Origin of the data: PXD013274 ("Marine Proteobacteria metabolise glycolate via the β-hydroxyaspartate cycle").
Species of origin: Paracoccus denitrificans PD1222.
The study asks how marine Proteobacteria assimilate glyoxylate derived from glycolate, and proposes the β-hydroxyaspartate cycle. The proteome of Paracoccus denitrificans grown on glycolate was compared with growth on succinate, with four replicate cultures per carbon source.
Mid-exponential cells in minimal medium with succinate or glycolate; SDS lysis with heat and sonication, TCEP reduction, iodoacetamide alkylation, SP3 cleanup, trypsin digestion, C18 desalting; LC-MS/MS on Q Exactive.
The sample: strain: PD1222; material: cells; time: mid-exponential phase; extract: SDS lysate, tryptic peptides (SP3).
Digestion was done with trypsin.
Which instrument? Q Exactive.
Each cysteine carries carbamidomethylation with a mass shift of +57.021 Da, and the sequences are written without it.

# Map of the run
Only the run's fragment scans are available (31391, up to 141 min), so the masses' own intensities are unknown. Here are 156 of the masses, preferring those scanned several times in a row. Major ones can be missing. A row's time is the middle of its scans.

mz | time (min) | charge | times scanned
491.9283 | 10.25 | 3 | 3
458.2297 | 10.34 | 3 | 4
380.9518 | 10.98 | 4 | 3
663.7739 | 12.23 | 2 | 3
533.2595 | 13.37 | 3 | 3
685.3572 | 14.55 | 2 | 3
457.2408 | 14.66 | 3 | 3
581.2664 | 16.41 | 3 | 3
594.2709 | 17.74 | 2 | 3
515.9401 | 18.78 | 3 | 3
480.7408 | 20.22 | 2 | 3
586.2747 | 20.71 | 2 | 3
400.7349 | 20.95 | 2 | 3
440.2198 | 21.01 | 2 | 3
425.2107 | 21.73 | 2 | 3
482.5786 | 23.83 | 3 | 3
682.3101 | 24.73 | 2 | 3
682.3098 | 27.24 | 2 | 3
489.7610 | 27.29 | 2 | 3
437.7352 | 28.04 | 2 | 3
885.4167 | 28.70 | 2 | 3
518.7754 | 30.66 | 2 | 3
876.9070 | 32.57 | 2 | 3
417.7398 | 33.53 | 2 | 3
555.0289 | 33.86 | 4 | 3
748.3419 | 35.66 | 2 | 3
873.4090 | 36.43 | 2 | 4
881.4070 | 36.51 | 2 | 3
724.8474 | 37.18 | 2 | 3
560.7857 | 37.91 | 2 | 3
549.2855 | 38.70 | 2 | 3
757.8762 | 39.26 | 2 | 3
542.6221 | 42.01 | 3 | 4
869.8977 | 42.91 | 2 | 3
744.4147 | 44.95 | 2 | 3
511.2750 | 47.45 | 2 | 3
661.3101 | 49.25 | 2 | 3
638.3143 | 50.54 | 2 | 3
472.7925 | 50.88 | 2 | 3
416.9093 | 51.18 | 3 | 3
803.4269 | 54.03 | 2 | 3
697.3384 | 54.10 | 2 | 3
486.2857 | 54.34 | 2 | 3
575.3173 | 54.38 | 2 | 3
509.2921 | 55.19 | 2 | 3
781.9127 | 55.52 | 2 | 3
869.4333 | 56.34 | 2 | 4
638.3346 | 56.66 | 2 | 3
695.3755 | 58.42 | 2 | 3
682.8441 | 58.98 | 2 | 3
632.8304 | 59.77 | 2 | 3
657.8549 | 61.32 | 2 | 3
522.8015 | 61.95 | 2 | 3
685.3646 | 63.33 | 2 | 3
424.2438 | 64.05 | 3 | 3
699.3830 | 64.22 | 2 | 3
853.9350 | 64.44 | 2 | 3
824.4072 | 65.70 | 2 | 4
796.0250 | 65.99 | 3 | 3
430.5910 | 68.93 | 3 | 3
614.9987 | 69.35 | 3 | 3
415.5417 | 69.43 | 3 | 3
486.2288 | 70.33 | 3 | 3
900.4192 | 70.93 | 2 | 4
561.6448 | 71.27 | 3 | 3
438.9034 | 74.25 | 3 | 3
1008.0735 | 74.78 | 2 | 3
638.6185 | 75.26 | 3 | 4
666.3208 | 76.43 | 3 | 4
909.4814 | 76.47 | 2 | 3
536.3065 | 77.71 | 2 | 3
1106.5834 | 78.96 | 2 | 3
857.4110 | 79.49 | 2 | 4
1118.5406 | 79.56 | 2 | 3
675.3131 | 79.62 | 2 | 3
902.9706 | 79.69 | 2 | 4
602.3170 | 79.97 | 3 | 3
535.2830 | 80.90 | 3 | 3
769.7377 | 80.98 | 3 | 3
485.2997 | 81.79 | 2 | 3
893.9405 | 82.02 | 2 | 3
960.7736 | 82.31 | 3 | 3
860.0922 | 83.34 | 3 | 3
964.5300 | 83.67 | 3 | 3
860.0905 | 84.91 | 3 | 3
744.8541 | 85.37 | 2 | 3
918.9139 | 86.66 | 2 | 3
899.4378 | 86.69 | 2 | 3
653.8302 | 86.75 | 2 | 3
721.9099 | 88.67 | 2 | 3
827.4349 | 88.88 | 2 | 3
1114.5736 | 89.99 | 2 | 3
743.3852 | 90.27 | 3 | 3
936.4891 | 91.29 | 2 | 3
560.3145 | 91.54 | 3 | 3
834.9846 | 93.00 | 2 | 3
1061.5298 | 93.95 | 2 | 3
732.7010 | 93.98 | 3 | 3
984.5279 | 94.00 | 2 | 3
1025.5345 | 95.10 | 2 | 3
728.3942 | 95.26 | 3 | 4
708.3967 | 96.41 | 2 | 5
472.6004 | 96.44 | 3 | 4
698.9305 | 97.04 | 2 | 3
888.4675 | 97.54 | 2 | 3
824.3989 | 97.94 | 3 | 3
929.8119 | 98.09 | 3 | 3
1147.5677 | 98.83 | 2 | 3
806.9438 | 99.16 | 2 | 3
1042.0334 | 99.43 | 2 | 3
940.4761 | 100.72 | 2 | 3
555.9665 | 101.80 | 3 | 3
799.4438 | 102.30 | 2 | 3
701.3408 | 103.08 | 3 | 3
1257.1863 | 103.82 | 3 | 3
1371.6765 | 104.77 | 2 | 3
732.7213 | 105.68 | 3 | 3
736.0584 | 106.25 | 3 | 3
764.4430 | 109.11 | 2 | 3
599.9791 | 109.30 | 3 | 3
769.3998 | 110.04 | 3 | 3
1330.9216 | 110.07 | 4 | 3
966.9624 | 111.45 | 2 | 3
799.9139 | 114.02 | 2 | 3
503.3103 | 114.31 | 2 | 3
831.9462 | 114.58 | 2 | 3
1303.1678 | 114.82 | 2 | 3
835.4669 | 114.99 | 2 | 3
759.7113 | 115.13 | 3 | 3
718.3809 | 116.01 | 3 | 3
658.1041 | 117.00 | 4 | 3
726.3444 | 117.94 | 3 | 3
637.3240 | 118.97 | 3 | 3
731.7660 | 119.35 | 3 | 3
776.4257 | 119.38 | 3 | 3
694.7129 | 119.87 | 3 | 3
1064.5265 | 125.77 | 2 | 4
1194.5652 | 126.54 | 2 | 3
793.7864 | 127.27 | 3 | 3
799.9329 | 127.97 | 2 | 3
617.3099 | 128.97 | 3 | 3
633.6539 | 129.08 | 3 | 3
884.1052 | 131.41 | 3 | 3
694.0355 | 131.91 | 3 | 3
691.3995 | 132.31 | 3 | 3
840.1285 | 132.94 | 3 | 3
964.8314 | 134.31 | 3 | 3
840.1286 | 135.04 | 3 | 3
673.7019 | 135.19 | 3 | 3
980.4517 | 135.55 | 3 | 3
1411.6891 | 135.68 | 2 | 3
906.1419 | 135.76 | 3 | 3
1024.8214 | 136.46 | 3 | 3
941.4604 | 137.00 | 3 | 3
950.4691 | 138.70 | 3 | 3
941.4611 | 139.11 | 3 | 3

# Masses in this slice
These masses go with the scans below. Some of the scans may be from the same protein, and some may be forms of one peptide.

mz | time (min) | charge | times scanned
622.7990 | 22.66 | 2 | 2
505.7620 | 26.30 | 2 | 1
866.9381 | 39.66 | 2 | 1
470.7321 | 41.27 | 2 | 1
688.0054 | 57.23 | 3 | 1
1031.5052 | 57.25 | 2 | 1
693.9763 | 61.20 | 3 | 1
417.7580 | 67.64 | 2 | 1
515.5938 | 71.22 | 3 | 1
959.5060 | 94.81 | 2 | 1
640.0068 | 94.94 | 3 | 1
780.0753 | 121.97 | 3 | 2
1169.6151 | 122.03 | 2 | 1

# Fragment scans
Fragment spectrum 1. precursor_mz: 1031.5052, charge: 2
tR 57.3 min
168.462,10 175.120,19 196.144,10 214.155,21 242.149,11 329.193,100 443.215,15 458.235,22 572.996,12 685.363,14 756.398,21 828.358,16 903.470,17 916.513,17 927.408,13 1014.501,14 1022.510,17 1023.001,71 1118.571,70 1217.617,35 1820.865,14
Peak annotations: 175.120: y1 | 214.155: a2 | 242.149: b2 | 329.193: y3 | 458.235: y4 | 685.363: y6 | 756.398: y7 | 828.358: b7-NH3 | 903.470: y8 | 927.408: b8-NH3 | 1014.501: y9-NH3 | 1022.510: precursor-H2O++ | 1023.001: precursor-NH3++ | 1118.571: y10 | 1217.617: y11 | 1820.865: y16
Candidate: QIYTDSHVSQFANIEPGR
Assignment confidence: 0.99

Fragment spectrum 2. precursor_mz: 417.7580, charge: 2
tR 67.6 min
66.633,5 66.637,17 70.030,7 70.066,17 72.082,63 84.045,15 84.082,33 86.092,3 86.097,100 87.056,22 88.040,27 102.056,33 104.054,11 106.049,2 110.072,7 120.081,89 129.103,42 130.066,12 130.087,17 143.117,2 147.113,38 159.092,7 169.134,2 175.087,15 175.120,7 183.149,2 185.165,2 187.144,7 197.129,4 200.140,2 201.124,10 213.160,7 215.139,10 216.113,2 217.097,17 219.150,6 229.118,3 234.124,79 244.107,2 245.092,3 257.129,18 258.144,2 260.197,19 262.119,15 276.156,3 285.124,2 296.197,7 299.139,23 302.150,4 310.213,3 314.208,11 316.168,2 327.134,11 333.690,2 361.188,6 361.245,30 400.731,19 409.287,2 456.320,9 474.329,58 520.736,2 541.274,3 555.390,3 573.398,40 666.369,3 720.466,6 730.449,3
Peak annotations: 72.082: imm V | 84.082: imm K-NH3 | 86.097: imm L/I | 87.056: a1 | 120.081: imm F | 129.103: y1-H2O | 130.087: y1-NH3 | 147.113: y1 | 185.165: int VL-CO | 187.144: int LT-CO | 197.129: int LT-H2O | 213.160: int VL | 215.139: int LT | 234.124: a2 | 244.107: b2-H2O | 245.092: b2-NH3 | 260.197: y2 | 262.119: b2 | 296.197: int VLT-H2O | 314.208: int VLT | 361.188: b3 | 361.245: y3 | 456.320: y4-H2O | 474.329: y4 | 555.390: y5-H2O | 573.398: y5 | 720.466: y6
Candidate: NFVLTLK
Assignment confidence: 0.99

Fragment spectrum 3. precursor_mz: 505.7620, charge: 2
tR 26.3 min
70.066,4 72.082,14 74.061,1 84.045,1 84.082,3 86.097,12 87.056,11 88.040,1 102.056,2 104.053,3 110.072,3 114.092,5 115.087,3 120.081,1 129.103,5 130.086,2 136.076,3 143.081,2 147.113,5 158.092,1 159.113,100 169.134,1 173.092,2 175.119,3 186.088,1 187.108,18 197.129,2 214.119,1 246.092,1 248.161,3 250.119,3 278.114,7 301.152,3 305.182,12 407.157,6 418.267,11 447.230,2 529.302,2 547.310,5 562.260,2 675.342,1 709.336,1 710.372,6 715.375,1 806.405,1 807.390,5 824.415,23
Peak annotations: 72.082: imm V | 74.061: imm T | 84.045: imm E-H2O | 84.082: imm K-NH3 | 86.097: imm L/I | 87.056: imm N | 102.056: imm E | 129.103: y1-H2O | 130.086: y1-NH3 | 136.076: imm Y | 147.113: y1 | 159.113: a2 | 187.108: b2 | 214.119: int VN | 248.161: y2 | 250.119: int NY-CO | 278.114: int NY | 301.152: b3 | 305.182: y3 | 407.157: int NYE | 418.267: y4 | 529.302: y5-H2O | 547.310: y5 | 710.372: y6 | 806.405: y7-H2O | 807.390: y7-NH3 | 824.415: y7
Candidate: SVNYEIGTK
Assignment confidence: 0.99

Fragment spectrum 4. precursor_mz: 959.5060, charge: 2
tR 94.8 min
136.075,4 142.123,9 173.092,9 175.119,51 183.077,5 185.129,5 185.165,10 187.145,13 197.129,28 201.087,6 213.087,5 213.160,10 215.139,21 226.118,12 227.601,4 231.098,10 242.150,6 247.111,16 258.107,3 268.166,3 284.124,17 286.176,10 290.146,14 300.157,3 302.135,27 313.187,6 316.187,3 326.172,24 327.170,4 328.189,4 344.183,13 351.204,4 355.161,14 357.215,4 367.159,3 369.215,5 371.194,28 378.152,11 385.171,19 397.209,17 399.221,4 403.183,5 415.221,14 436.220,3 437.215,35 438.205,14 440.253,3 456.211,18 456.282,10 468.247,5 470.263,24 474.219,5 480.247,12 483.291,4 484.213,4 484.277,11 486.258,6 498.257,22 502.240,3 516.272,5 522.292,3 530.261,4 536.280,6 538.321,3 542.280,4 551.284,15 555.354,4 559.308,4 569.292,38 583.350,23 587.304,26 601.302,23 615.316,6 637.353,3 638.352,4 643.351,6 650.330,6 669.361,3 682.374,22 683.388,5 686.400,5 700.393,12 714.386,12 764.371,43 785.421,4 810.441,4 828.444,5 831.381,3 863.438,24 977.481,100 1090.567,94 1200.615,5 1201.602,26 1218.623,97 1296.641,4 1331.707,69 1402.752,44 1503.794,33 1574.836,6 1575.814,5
Peak annotations: 173.092: int AT | 175.119: y1 | 183.077: int EA-H2O | 185.129: int AL | 187.145: a2 | 197.129: b2-H2O | 201.087: int EA | 213.087: int TE-H2O | 215.139: b2 | 231.098: int TE | 242.150: int LQ | 268.166: int TAL-H2O | 284.124: int TEA-H2O | 286.176: int TAL | 290.146: y2 | 302.135: int TEA | 313.187: int ALQ | 316.187: a3 | 326.172: b3-H2O | 344.183: b3 | 357.215: int ATAL | 397.209: b4-H2O | 403.183: int TEAT | 415.221: b4 | 437.215: y3 | 498.257: b5-H2O | 516.272: b5 | 536.280: y4 | 559.308: a6 | 569.292: b6-H2O | 587.304: b6 | 601.302: y10-NH3++ | 650.330: y5 | 682.374: b7-H2O | 700.393: b7 | 764.371: y6 | 810.441: b8-H2O | 828.444: b8 | 863.438: y7 | 977.481: y8 | 1090.567: y9 | 1200.615: y10-H2O | 1201.602: y10-NH3 | 1218.623: y10 | 1331.707: y11 | 1402.752: y12 | 1503.794: y13 | 1574.836: y14
Candidate: LTEATALQLNVNNVFDR
Assignment confidence: 0.99

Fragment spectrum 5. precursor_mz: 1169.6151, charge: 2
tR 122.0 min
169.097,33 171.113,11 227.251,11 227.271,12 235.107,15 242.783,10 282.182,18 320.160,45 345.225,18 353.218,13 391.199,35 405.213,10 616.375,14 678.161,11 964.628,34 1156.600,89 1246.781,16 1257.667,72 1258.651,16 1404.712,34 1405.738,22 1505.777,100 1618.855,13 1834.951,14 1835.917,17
Peak annotations: 171.113: int GL | 235.107: int YA | 320.160: b3 | 345.225: y3 | 391.199: b4 | 616.375: y6 | 1156.600: y10 | 1257.667: y11 | 1404.712: y12 | 1505.777: y13 | 1618.855: y14 | 1834.951: y16
Candidate: GVYALDTITFTPQWEATVGLR
Assignment confidence: 0.90

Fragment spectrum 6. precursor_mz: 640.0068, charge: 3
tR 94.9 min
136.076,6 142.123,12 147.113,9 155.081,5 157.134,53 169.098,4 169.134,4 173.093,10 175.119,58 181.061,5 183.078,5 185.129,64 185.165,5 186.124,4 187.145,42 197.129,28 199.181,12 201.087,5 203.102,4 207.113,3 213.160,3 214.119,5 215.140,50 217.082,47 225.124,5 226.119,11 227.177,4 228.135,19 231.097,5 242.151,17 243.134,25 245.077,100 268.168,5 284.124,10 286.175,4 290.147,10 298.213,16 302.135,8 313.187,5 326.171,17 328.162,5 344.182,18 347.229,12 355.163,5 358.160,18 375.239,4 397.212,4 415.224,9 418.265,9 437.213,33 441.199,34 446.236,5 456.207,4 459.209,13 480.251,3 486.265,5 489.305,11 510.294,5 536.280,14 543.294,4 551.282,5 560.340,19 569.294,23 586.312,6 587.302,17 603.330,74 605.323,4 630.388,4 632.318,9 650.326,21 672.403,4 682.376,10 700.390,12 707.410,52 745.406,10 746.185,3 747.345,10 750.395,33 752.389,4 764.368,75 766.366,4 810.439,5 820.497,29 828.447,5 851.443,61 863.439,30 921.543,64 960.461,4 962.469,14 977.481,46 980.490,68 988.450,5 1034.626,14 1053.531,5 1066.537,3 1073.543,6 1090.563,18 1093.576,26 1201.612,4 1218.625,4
Same neutral mass as scan 4, in a different charge state and at about the same time. Shared peaks include that scan's y3, y4, y5, y6, y7, y8, y9 and y10.
Peak annotations: 175.119: y1 | 187.145: a2 | 197.129: b2-H2O | 215.140: b2 | 268.168: int TAL-H2O | 284.124: int TEA-H2O | 286.175: int TAL | 290.147: y2 | 302.135: int TEA | 313.187: int ALQ | 326.171: b3-H2O | 328.162: int NVN | 344.182: b3 | 397.212: b4-H2O | 415.224: b4 | 437.213: y3 | 536.280: y4 | 569.294: b6-H2O | 587.302: b6 | 632.318: y5-H2O | 650.326: y5 | 682.376: b7-H2O | 700.390: b7 | 747.345: y6-NH3 | 752.389: y13++ | 764.368: y6 | 810.439: b8-H2O | 828.447: b8 | 863.439: y7 | 960.461: y8-NH3 | 977.481: y8 | 1073.543: y9-NH3 | 1090.563: y9 | 1201.612: y10-NH3 | 1218.625: y10
Candidate: LTEATALQLNVNNVFDR
Assignment confidence: 0.99

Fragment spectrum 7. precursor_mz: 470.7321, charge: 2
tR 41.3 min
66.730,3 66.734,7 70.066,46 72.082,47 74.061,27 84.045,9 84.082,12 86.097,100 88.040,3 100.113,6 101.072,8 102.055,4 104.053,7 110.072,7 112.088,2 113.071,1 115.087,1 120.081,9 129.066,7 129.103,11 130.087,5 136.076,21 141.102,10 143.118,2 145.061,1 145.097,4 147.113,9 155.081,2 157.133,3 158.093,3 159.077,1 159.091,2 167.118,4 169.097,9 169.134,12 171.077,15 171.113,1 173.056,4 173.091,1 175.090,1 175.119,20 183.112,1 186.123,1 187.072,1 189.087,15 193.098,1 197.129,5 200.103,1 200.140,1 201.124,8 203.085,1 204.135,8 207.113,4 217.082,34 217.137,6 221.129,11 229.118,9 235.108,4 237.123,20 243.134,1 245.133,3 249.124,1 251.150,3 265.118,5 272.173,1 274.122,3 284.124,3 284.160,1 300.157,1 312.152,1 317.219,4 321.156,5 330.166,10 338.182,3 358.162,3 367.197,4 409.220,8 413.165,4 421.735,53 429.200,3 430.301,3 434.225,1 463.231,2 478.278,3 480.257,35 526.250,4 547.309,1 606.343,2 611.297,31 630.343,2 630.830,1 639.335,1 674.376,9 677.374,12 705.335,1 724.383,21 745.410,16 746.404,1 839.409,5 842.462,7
Peak annotations: 74.061: a1 | 86.097: imm L/I | 88.040: imm D | 104.053: imm M | 112.088: imm R-NH3 | 136.076: imm Y | 158.093: y1-NH3 | 175.090: int MA-CO | 175.119: y1 | 189.087: a2 | 201.124: int DL-CO | 203.085: int MA | 207.113: int AY-CO | 217.082: b2 | 217.137: int LM-CO | 229.118: int DL | 235.108: int AY | 245.133: int LM | 274.122: int MAA | 312.152: b3-H2O | 321.156: y2-NH3 | 330.166: b3 | 338.182: y2 | 409.220: y3 | 463.231: y4-NH3 | 480.257: y4 | 611.297: y5 | 724.383: y6 | 839.409: y7
Candidate: TDLMAAYR
Assignment confidence: 0.99
Apparently also in the isolation window: VPADELLGK/2 at m/z 471.27, with 147.113: y1 | 197.129: b2 | 204.135: y2 | 317.219: y3 | 430.301: y4 | 674.376: y6 | 745.410: y7 | 842.462: y8

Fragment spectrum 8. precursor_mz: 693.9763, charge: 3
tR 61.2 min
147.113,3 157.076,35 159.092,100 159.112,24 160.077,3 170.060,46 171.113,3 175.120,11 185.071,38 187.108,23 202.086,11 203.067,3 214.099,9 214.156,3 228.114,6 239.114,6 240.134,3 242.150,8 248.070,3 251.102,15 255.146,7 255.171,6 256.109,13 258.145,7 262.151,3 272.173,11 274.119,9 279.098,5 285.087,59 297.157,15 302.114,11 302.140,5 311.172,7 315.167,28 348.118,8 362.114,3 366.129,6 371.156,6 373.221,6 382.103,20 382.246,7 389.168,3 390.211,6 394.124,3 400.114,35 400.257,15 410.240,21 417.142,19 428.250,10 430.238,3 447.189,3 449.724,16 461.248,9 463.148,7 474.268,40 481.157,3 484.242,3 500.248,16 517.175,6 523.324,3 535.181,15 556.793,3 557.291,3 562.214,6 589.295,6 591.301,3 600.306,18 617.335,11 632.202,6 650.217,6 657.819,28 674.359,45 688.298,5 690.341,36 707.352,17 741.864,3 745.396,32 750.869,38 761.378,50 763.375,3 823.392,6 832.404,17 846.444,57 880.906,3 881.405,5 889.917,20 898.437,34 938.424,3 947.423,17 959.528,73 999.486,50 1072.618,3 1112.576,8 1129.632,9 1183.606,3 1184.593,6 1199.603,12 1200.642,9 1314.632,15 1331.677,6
Peak annotations: 159.092: imm W | 175.120: y1 | 203.067: int DS | 239.114: int TH | 251.102: int YS | 255.146: y2-NH3 | 272.173: y2 | 274.119: a2 | 279.098: int DY | 302.114: b2 | 348.118: int DYS-H2O | 366.129: int DYS | 373.221: y3 | 389.168: int SVDS | 394.124: int DDY | 417.142: b3 | 449.724: y8++ | 474.268: y4 | 481.157: int DDYS | 500.248: y9++ | 556.793: y10++ | 557.291: y10++ isotope | 589.295: y5 | 591.301: y11-H2O++ | 600.306: y11++ | 657.819: y12++ | 688.298: precursor-NH3+++ | 690.341: y6 | 707.352: y13++ | 741.864: y14-H2O++ | 750.869: y14++ | 761.378: y7 | 823.392: y15-H2O++ | 832.404: y15++ | 880.906: y16-H2O++ | 881.405: y8-NH3 | 889.917: y16++ | 898.437: y8 | 938.424: y17-H2O++ | 947.423: y17++ | 999.486: y9 | 1112.576: y10 | 1199.603: y11 | 1314.632: y12
Candidate: WDDYSVDSITHATDTTPR
Assignment confidence: 0.90
Apparently also in the isolation window: SVAGILTAGGVAQSR/2 at m/z 693.89, with 187.108: b2 | 258.145: b3 | 262.151: y2 | 315.167: b4 | 390.211: y3 | 428.250: b5 | 461.248: y4 | 617.335: y6 | 674.359: y7 | 745.396: y8 | 846.444: y9 | 959.528: y10 | 1072.618: y11 | 1129.632: y12

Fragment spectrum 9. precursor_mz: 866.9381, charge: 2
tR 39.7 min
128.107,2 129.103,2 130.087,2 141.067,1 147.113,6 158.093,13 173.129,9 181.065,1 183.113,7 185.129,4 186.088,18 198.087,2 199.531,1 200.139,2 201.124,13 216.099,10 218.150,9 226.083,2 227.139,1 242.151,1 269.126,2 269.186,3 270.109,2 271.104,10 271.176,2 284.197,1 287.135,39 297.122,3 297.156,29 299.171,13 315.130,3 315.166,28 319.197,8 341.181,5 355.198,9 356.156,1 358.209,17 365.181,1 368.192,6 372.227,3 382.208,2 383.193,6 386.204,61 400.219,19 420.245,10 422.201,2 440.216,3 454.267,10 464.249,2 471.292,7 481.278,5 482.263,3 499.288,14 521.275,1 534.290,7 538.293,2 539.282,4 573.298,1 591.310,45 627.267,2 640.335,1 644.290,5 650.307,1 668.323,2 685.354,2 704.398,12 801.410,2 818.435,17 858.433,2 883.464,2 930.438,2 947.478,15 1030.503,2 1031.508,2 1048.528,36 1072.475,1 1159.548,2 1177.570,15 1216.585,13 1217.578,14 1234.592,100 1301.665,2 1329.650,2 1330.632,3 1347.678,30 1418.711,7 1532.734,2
Peak annotations: 129.103: y1-H2O | 130.087: y1-NH3 | 147.113: y1 | 158.093: int NA-CO | 173.129: a2 | 183.113: b2-H2O | 185.129: int AL | 186.088: int NA | 198.087: int TN-H2O | 200.139: y2-H2O | 201.124: b2 | 216.099: int TN | 218.150: y2 | 242.151: int ALG | 269.126: int TNA-H2O | 287.135: int TNA | 297.156: b3-H2O | 299.171: int NAL | 315.166: b3 | 319.197: y3 | 358.209: a4 | 368.192: b4-H2O | 386.204: b4 | 400.219: int TNAL | 420.245: y4 | 471.292: a5 | 481.278: b5-H2O | 482.263: b5-NH3 | 499.288: b5 | 534.290: y5 | 538.293: b6-H2O | 539.282: b6-NH3 | 573.298: y6-H2O | 591.310: y6 | 668.323: b7-NH3 | 685.354: b7 | 704.398: y7 | 801.410: y8-NH3 | 818.435: y8 | 858.433: precursor-NH3++ | 947.478: y9 | 1031.508: y10-NH3 | 1048.528: y10 | 1159.548: y11-H2O | 1177.570: y11 | 1216.585: y12-H2O | 1217.578: y12-NH3 | 1234.592: y12 | 1347.678: y13 | 1418.711: y14
Candidate: VTNALGETENIGNTTAK
Assignment confidence: 0.99

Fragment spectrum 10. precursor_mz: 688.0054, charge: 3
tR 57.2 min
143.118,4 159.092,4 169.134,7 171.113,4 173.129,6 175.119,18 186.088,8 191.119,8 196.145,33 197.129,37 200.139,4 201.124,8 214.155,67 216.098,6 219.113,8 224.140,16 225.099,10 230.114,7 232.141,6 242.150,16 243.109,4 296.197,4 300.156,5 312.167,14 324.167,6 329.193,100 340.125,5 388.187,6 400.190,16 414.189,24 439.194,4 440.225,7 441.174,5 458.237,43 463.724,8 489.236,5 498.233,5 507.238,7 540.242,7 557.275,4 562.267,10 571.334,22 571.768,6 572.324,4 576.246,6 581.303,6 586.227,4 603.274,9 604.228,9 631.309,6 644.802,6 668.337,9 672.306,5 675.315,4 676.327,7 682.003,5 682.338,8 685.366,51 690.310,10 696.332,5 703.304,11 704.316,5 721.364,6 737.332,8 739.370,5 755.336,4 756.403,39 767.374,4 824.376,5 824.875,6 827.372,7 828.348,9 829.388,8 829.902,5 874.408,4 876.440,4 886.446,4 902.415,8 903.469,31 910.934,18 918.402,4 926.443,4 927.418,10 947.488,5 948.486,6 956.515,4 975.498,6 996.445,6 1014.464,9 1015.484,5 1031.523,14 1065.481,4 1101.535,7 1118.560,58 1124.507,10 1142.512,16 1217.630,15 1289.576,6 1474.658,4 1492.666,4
The same neutral mass as scan 1, at another charge and at about the same time. The peaks in common include scan 1's y1, y3, y4, y6, y7, y8, y10 and y11.
Peak annotations: 175.119: y1 | 186.088: int AN | 191.119: int FA-CO | 214.155: a2 | 216.098: int SQ | 219.113: int FA | 224.140: b2-H2O | 225.099: int SH | 232.141: y2 | 242.150: b2 | 312.167: y3-NH3 | 324.167: int SHV | 329.193: y3 | 340.125: int DSH | 388.187: b3-NH3 | 414.189: b7-H2O++ | 439.194: int DSHV | 440.225: y4-H2O | 441.174: int TDSH | 458.237: y4 | 463.724: b8-H2O++ | 489.236: b4-NH3 | 507.238: b9-H2O++ | 603.274: b5-H2O | 644.802: b11-H2O++ | 668.337: y6-NH3 | 682.003: precursor-H2O+++ | 682.338: precursor-H2O+++ isotope | 685.366: y6 | 690.310: b6-H2O | 721.364: y13++ | 739.370: y7-NH3 | 756.403: y7 | 827.372: b7-H2O | 828.348: b7-NH3 | 886.446: y8-NH3 | 902.415: y16-NH3++ | 903.469: y8 | 910.934: y16++ | 926.443: b8-H2O | 927.418: b8-NH3 | 1014.464: b9-NH3 | 1031.523: y9 | 1101.535: y10-NH3 | 1118.560: y10 | 1142.512: b10-NH3 | 1217.630: y11 | 1289.576: b11-NH3 | 1474.658: b13-NH3
Candidate: QIYTDSHVSQFANIEPGR
Assignment confidence: 0.99

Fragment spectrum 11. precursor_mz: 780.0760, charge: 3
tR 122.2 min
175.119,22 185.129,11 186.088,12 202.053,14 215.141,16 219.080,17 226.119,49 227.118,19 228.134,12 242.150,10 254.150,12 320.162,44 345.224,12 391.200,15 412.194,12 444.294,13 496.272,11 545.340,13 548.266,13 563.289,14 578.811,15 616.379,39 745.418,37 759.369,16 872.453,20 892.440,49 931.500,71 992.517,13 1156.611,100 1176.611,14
Same neutral mass as scan 5, in a different charge state and at about the same time. The peaks in common include that scan's b3, b4, y3, y6 and y10.
Peak annotations: 175.119: y1 | 185.129: int AL | 215.141: int TI | 226.119: int PQ | 320.162: b3 | 345.224: y3 | 391.200: b4 | 444.294: y4 | 545.340: y5 | 578.811: y10++ | 616.379: y6 | 745.418: y7 | 931.500: y8 | 1156.611: y10
Candidate: GVYALDTITFTPQWEATVGLR
Assignment confidence: 0.99

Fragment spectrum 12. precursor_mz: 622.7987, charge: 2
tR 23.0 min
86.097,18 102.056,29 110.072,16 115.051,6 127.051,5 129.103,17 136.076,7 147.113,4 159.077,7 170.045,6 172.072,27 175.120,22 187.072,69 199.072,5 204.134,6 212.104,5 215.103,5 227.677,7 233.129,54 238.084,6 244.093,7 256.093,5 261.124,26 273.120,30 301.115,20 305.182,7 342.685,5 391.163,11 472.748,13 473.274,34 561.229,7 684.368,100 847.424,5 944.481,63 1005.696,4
Peak annotations: 102.056: imm E | 115.051: b2 | 129.103: y1-H2O | 136.076: imm Y | 147.113: y1 | 159.077: int TG | 172.072: b3 | 187.072: int GE | 204.134: y2 | 212.104: int PN | 233.129: int PY-CO | 244.093: int GGE | 261.124: int PY | 273.120: a4 | 301.115: b4 | 305.182: y3 | 342.685: y7++ | 472.748: y9++ | 473.274: y5 | 561.229: b6 | 684.368: y7 | 847.424: y8 | 944.481: y9
Candidate: GGGEPYPNPATGK
Assignment confidence: 0.99

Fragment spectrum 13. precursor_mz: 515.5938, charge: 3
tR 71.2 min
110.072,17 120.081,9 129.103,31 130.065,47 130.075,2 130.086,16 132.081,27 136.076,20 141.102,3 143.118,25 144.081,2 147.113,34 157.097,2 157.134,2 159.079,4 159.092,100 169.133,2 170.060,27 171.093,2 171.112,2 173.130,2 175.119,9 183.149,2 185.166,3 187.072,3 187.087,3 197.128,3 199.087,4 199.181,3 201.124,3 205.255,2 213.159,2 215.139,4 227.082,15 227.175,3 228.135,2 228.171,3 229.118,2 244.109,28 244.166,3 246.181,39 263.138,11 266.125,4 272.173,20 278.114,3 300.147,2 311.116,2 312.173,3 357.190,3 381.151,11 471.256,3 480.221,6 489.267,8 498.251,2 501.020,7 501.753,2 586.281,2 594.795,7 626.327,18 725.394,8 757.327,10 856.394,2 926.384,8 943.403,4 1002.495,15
Peak annotations: 110.072: imm H | 129.103: y1-H2O | 130.086: y1-NH3 | 136.076: imm Y | 143.118: int GI-CO | 147.113: y1 | 159.092: imm W | 171.112: int GI | 228.171: y2-H2O | 244.109: b2 | 246.181: y2 | 263.138: int YV | 266.125: int HQ | 278.114: int GGY | 357.190: b3 | 381.151: int HQD | 471.256: y4-H2O | 480.221: int VHQD | 489.267: y4 | 501.753: y9++ | 586.281: y10-NH3++ | 594.795: y10++ | 626.327: y5 | 725.394: y6 | 1002.495: y9
Candidate: WGIWGGYVHQDVK
Assignment confidence: 0.99

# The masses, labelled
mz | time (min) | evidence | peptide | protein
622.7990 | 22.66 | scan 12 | GGGEPYPNPATGK | TonB-dependent siderophore receptor (A1BA93)
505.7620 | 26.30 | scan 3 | SVNYEIGTK | TonB-dependent siderophore receptor (A1BA93)
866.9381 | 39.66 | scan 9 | VTNALGETENIGNTTAK | TonB-dependent siderophore receptor (A1BA93)
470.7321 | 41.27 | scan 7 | TDLMAAYR | TonB-dependent siderophore receptor (A1BA93)
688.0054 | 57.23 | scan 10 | QIYTDSHVSQFANIEPGR | TonB-dependent siderophore receptor (A1BA93)
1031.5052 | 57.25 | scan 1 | QIYTDSHVSQFANIEPGR | TonB-dependent siderophore receptor (A1BA93)
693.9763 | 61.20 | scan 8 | WDDYSVDSITHATDTTPR | TonB-dependent siderophore receptor (A1BA93)
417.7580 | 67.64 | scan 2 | NFVLTLK | TonB-dependent siderophore receptor (A1BA93)
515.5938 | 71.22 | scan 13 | WGIWGGYVHQDVK | TonB-dependent siderophore receptor (A1BA93)
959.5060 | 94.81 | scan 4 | LTEATALQLNVNNVFDR | TonB-dependent siderophore receptor (A1BA93)
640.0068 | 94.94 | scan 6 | LTEATALQLNVNNVFDR | TonB-dependent siderophore receptor (A1BA93)
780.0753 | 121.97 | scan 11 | GVYALDTITFTPQWEATVGLR | TonB-dependent siderophore receptor (A1BA93)
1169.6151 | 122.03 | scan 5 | GVYALDTITFTPQWEATVGLR | TonB-dependent siderophore receptor (A1BA93)

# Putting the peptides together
- Scans 1, 2, 3, 4, 5, 6, 7, 8, 9, 10, 11, 12 and 13: 10 peptides of TonB-dependent siderophore receptor (Pden_4373, A1BA93). These scans cover residues 450-488, 548-556, 580-596, 610-622, 633-645 and 699-748 of its 751 residues.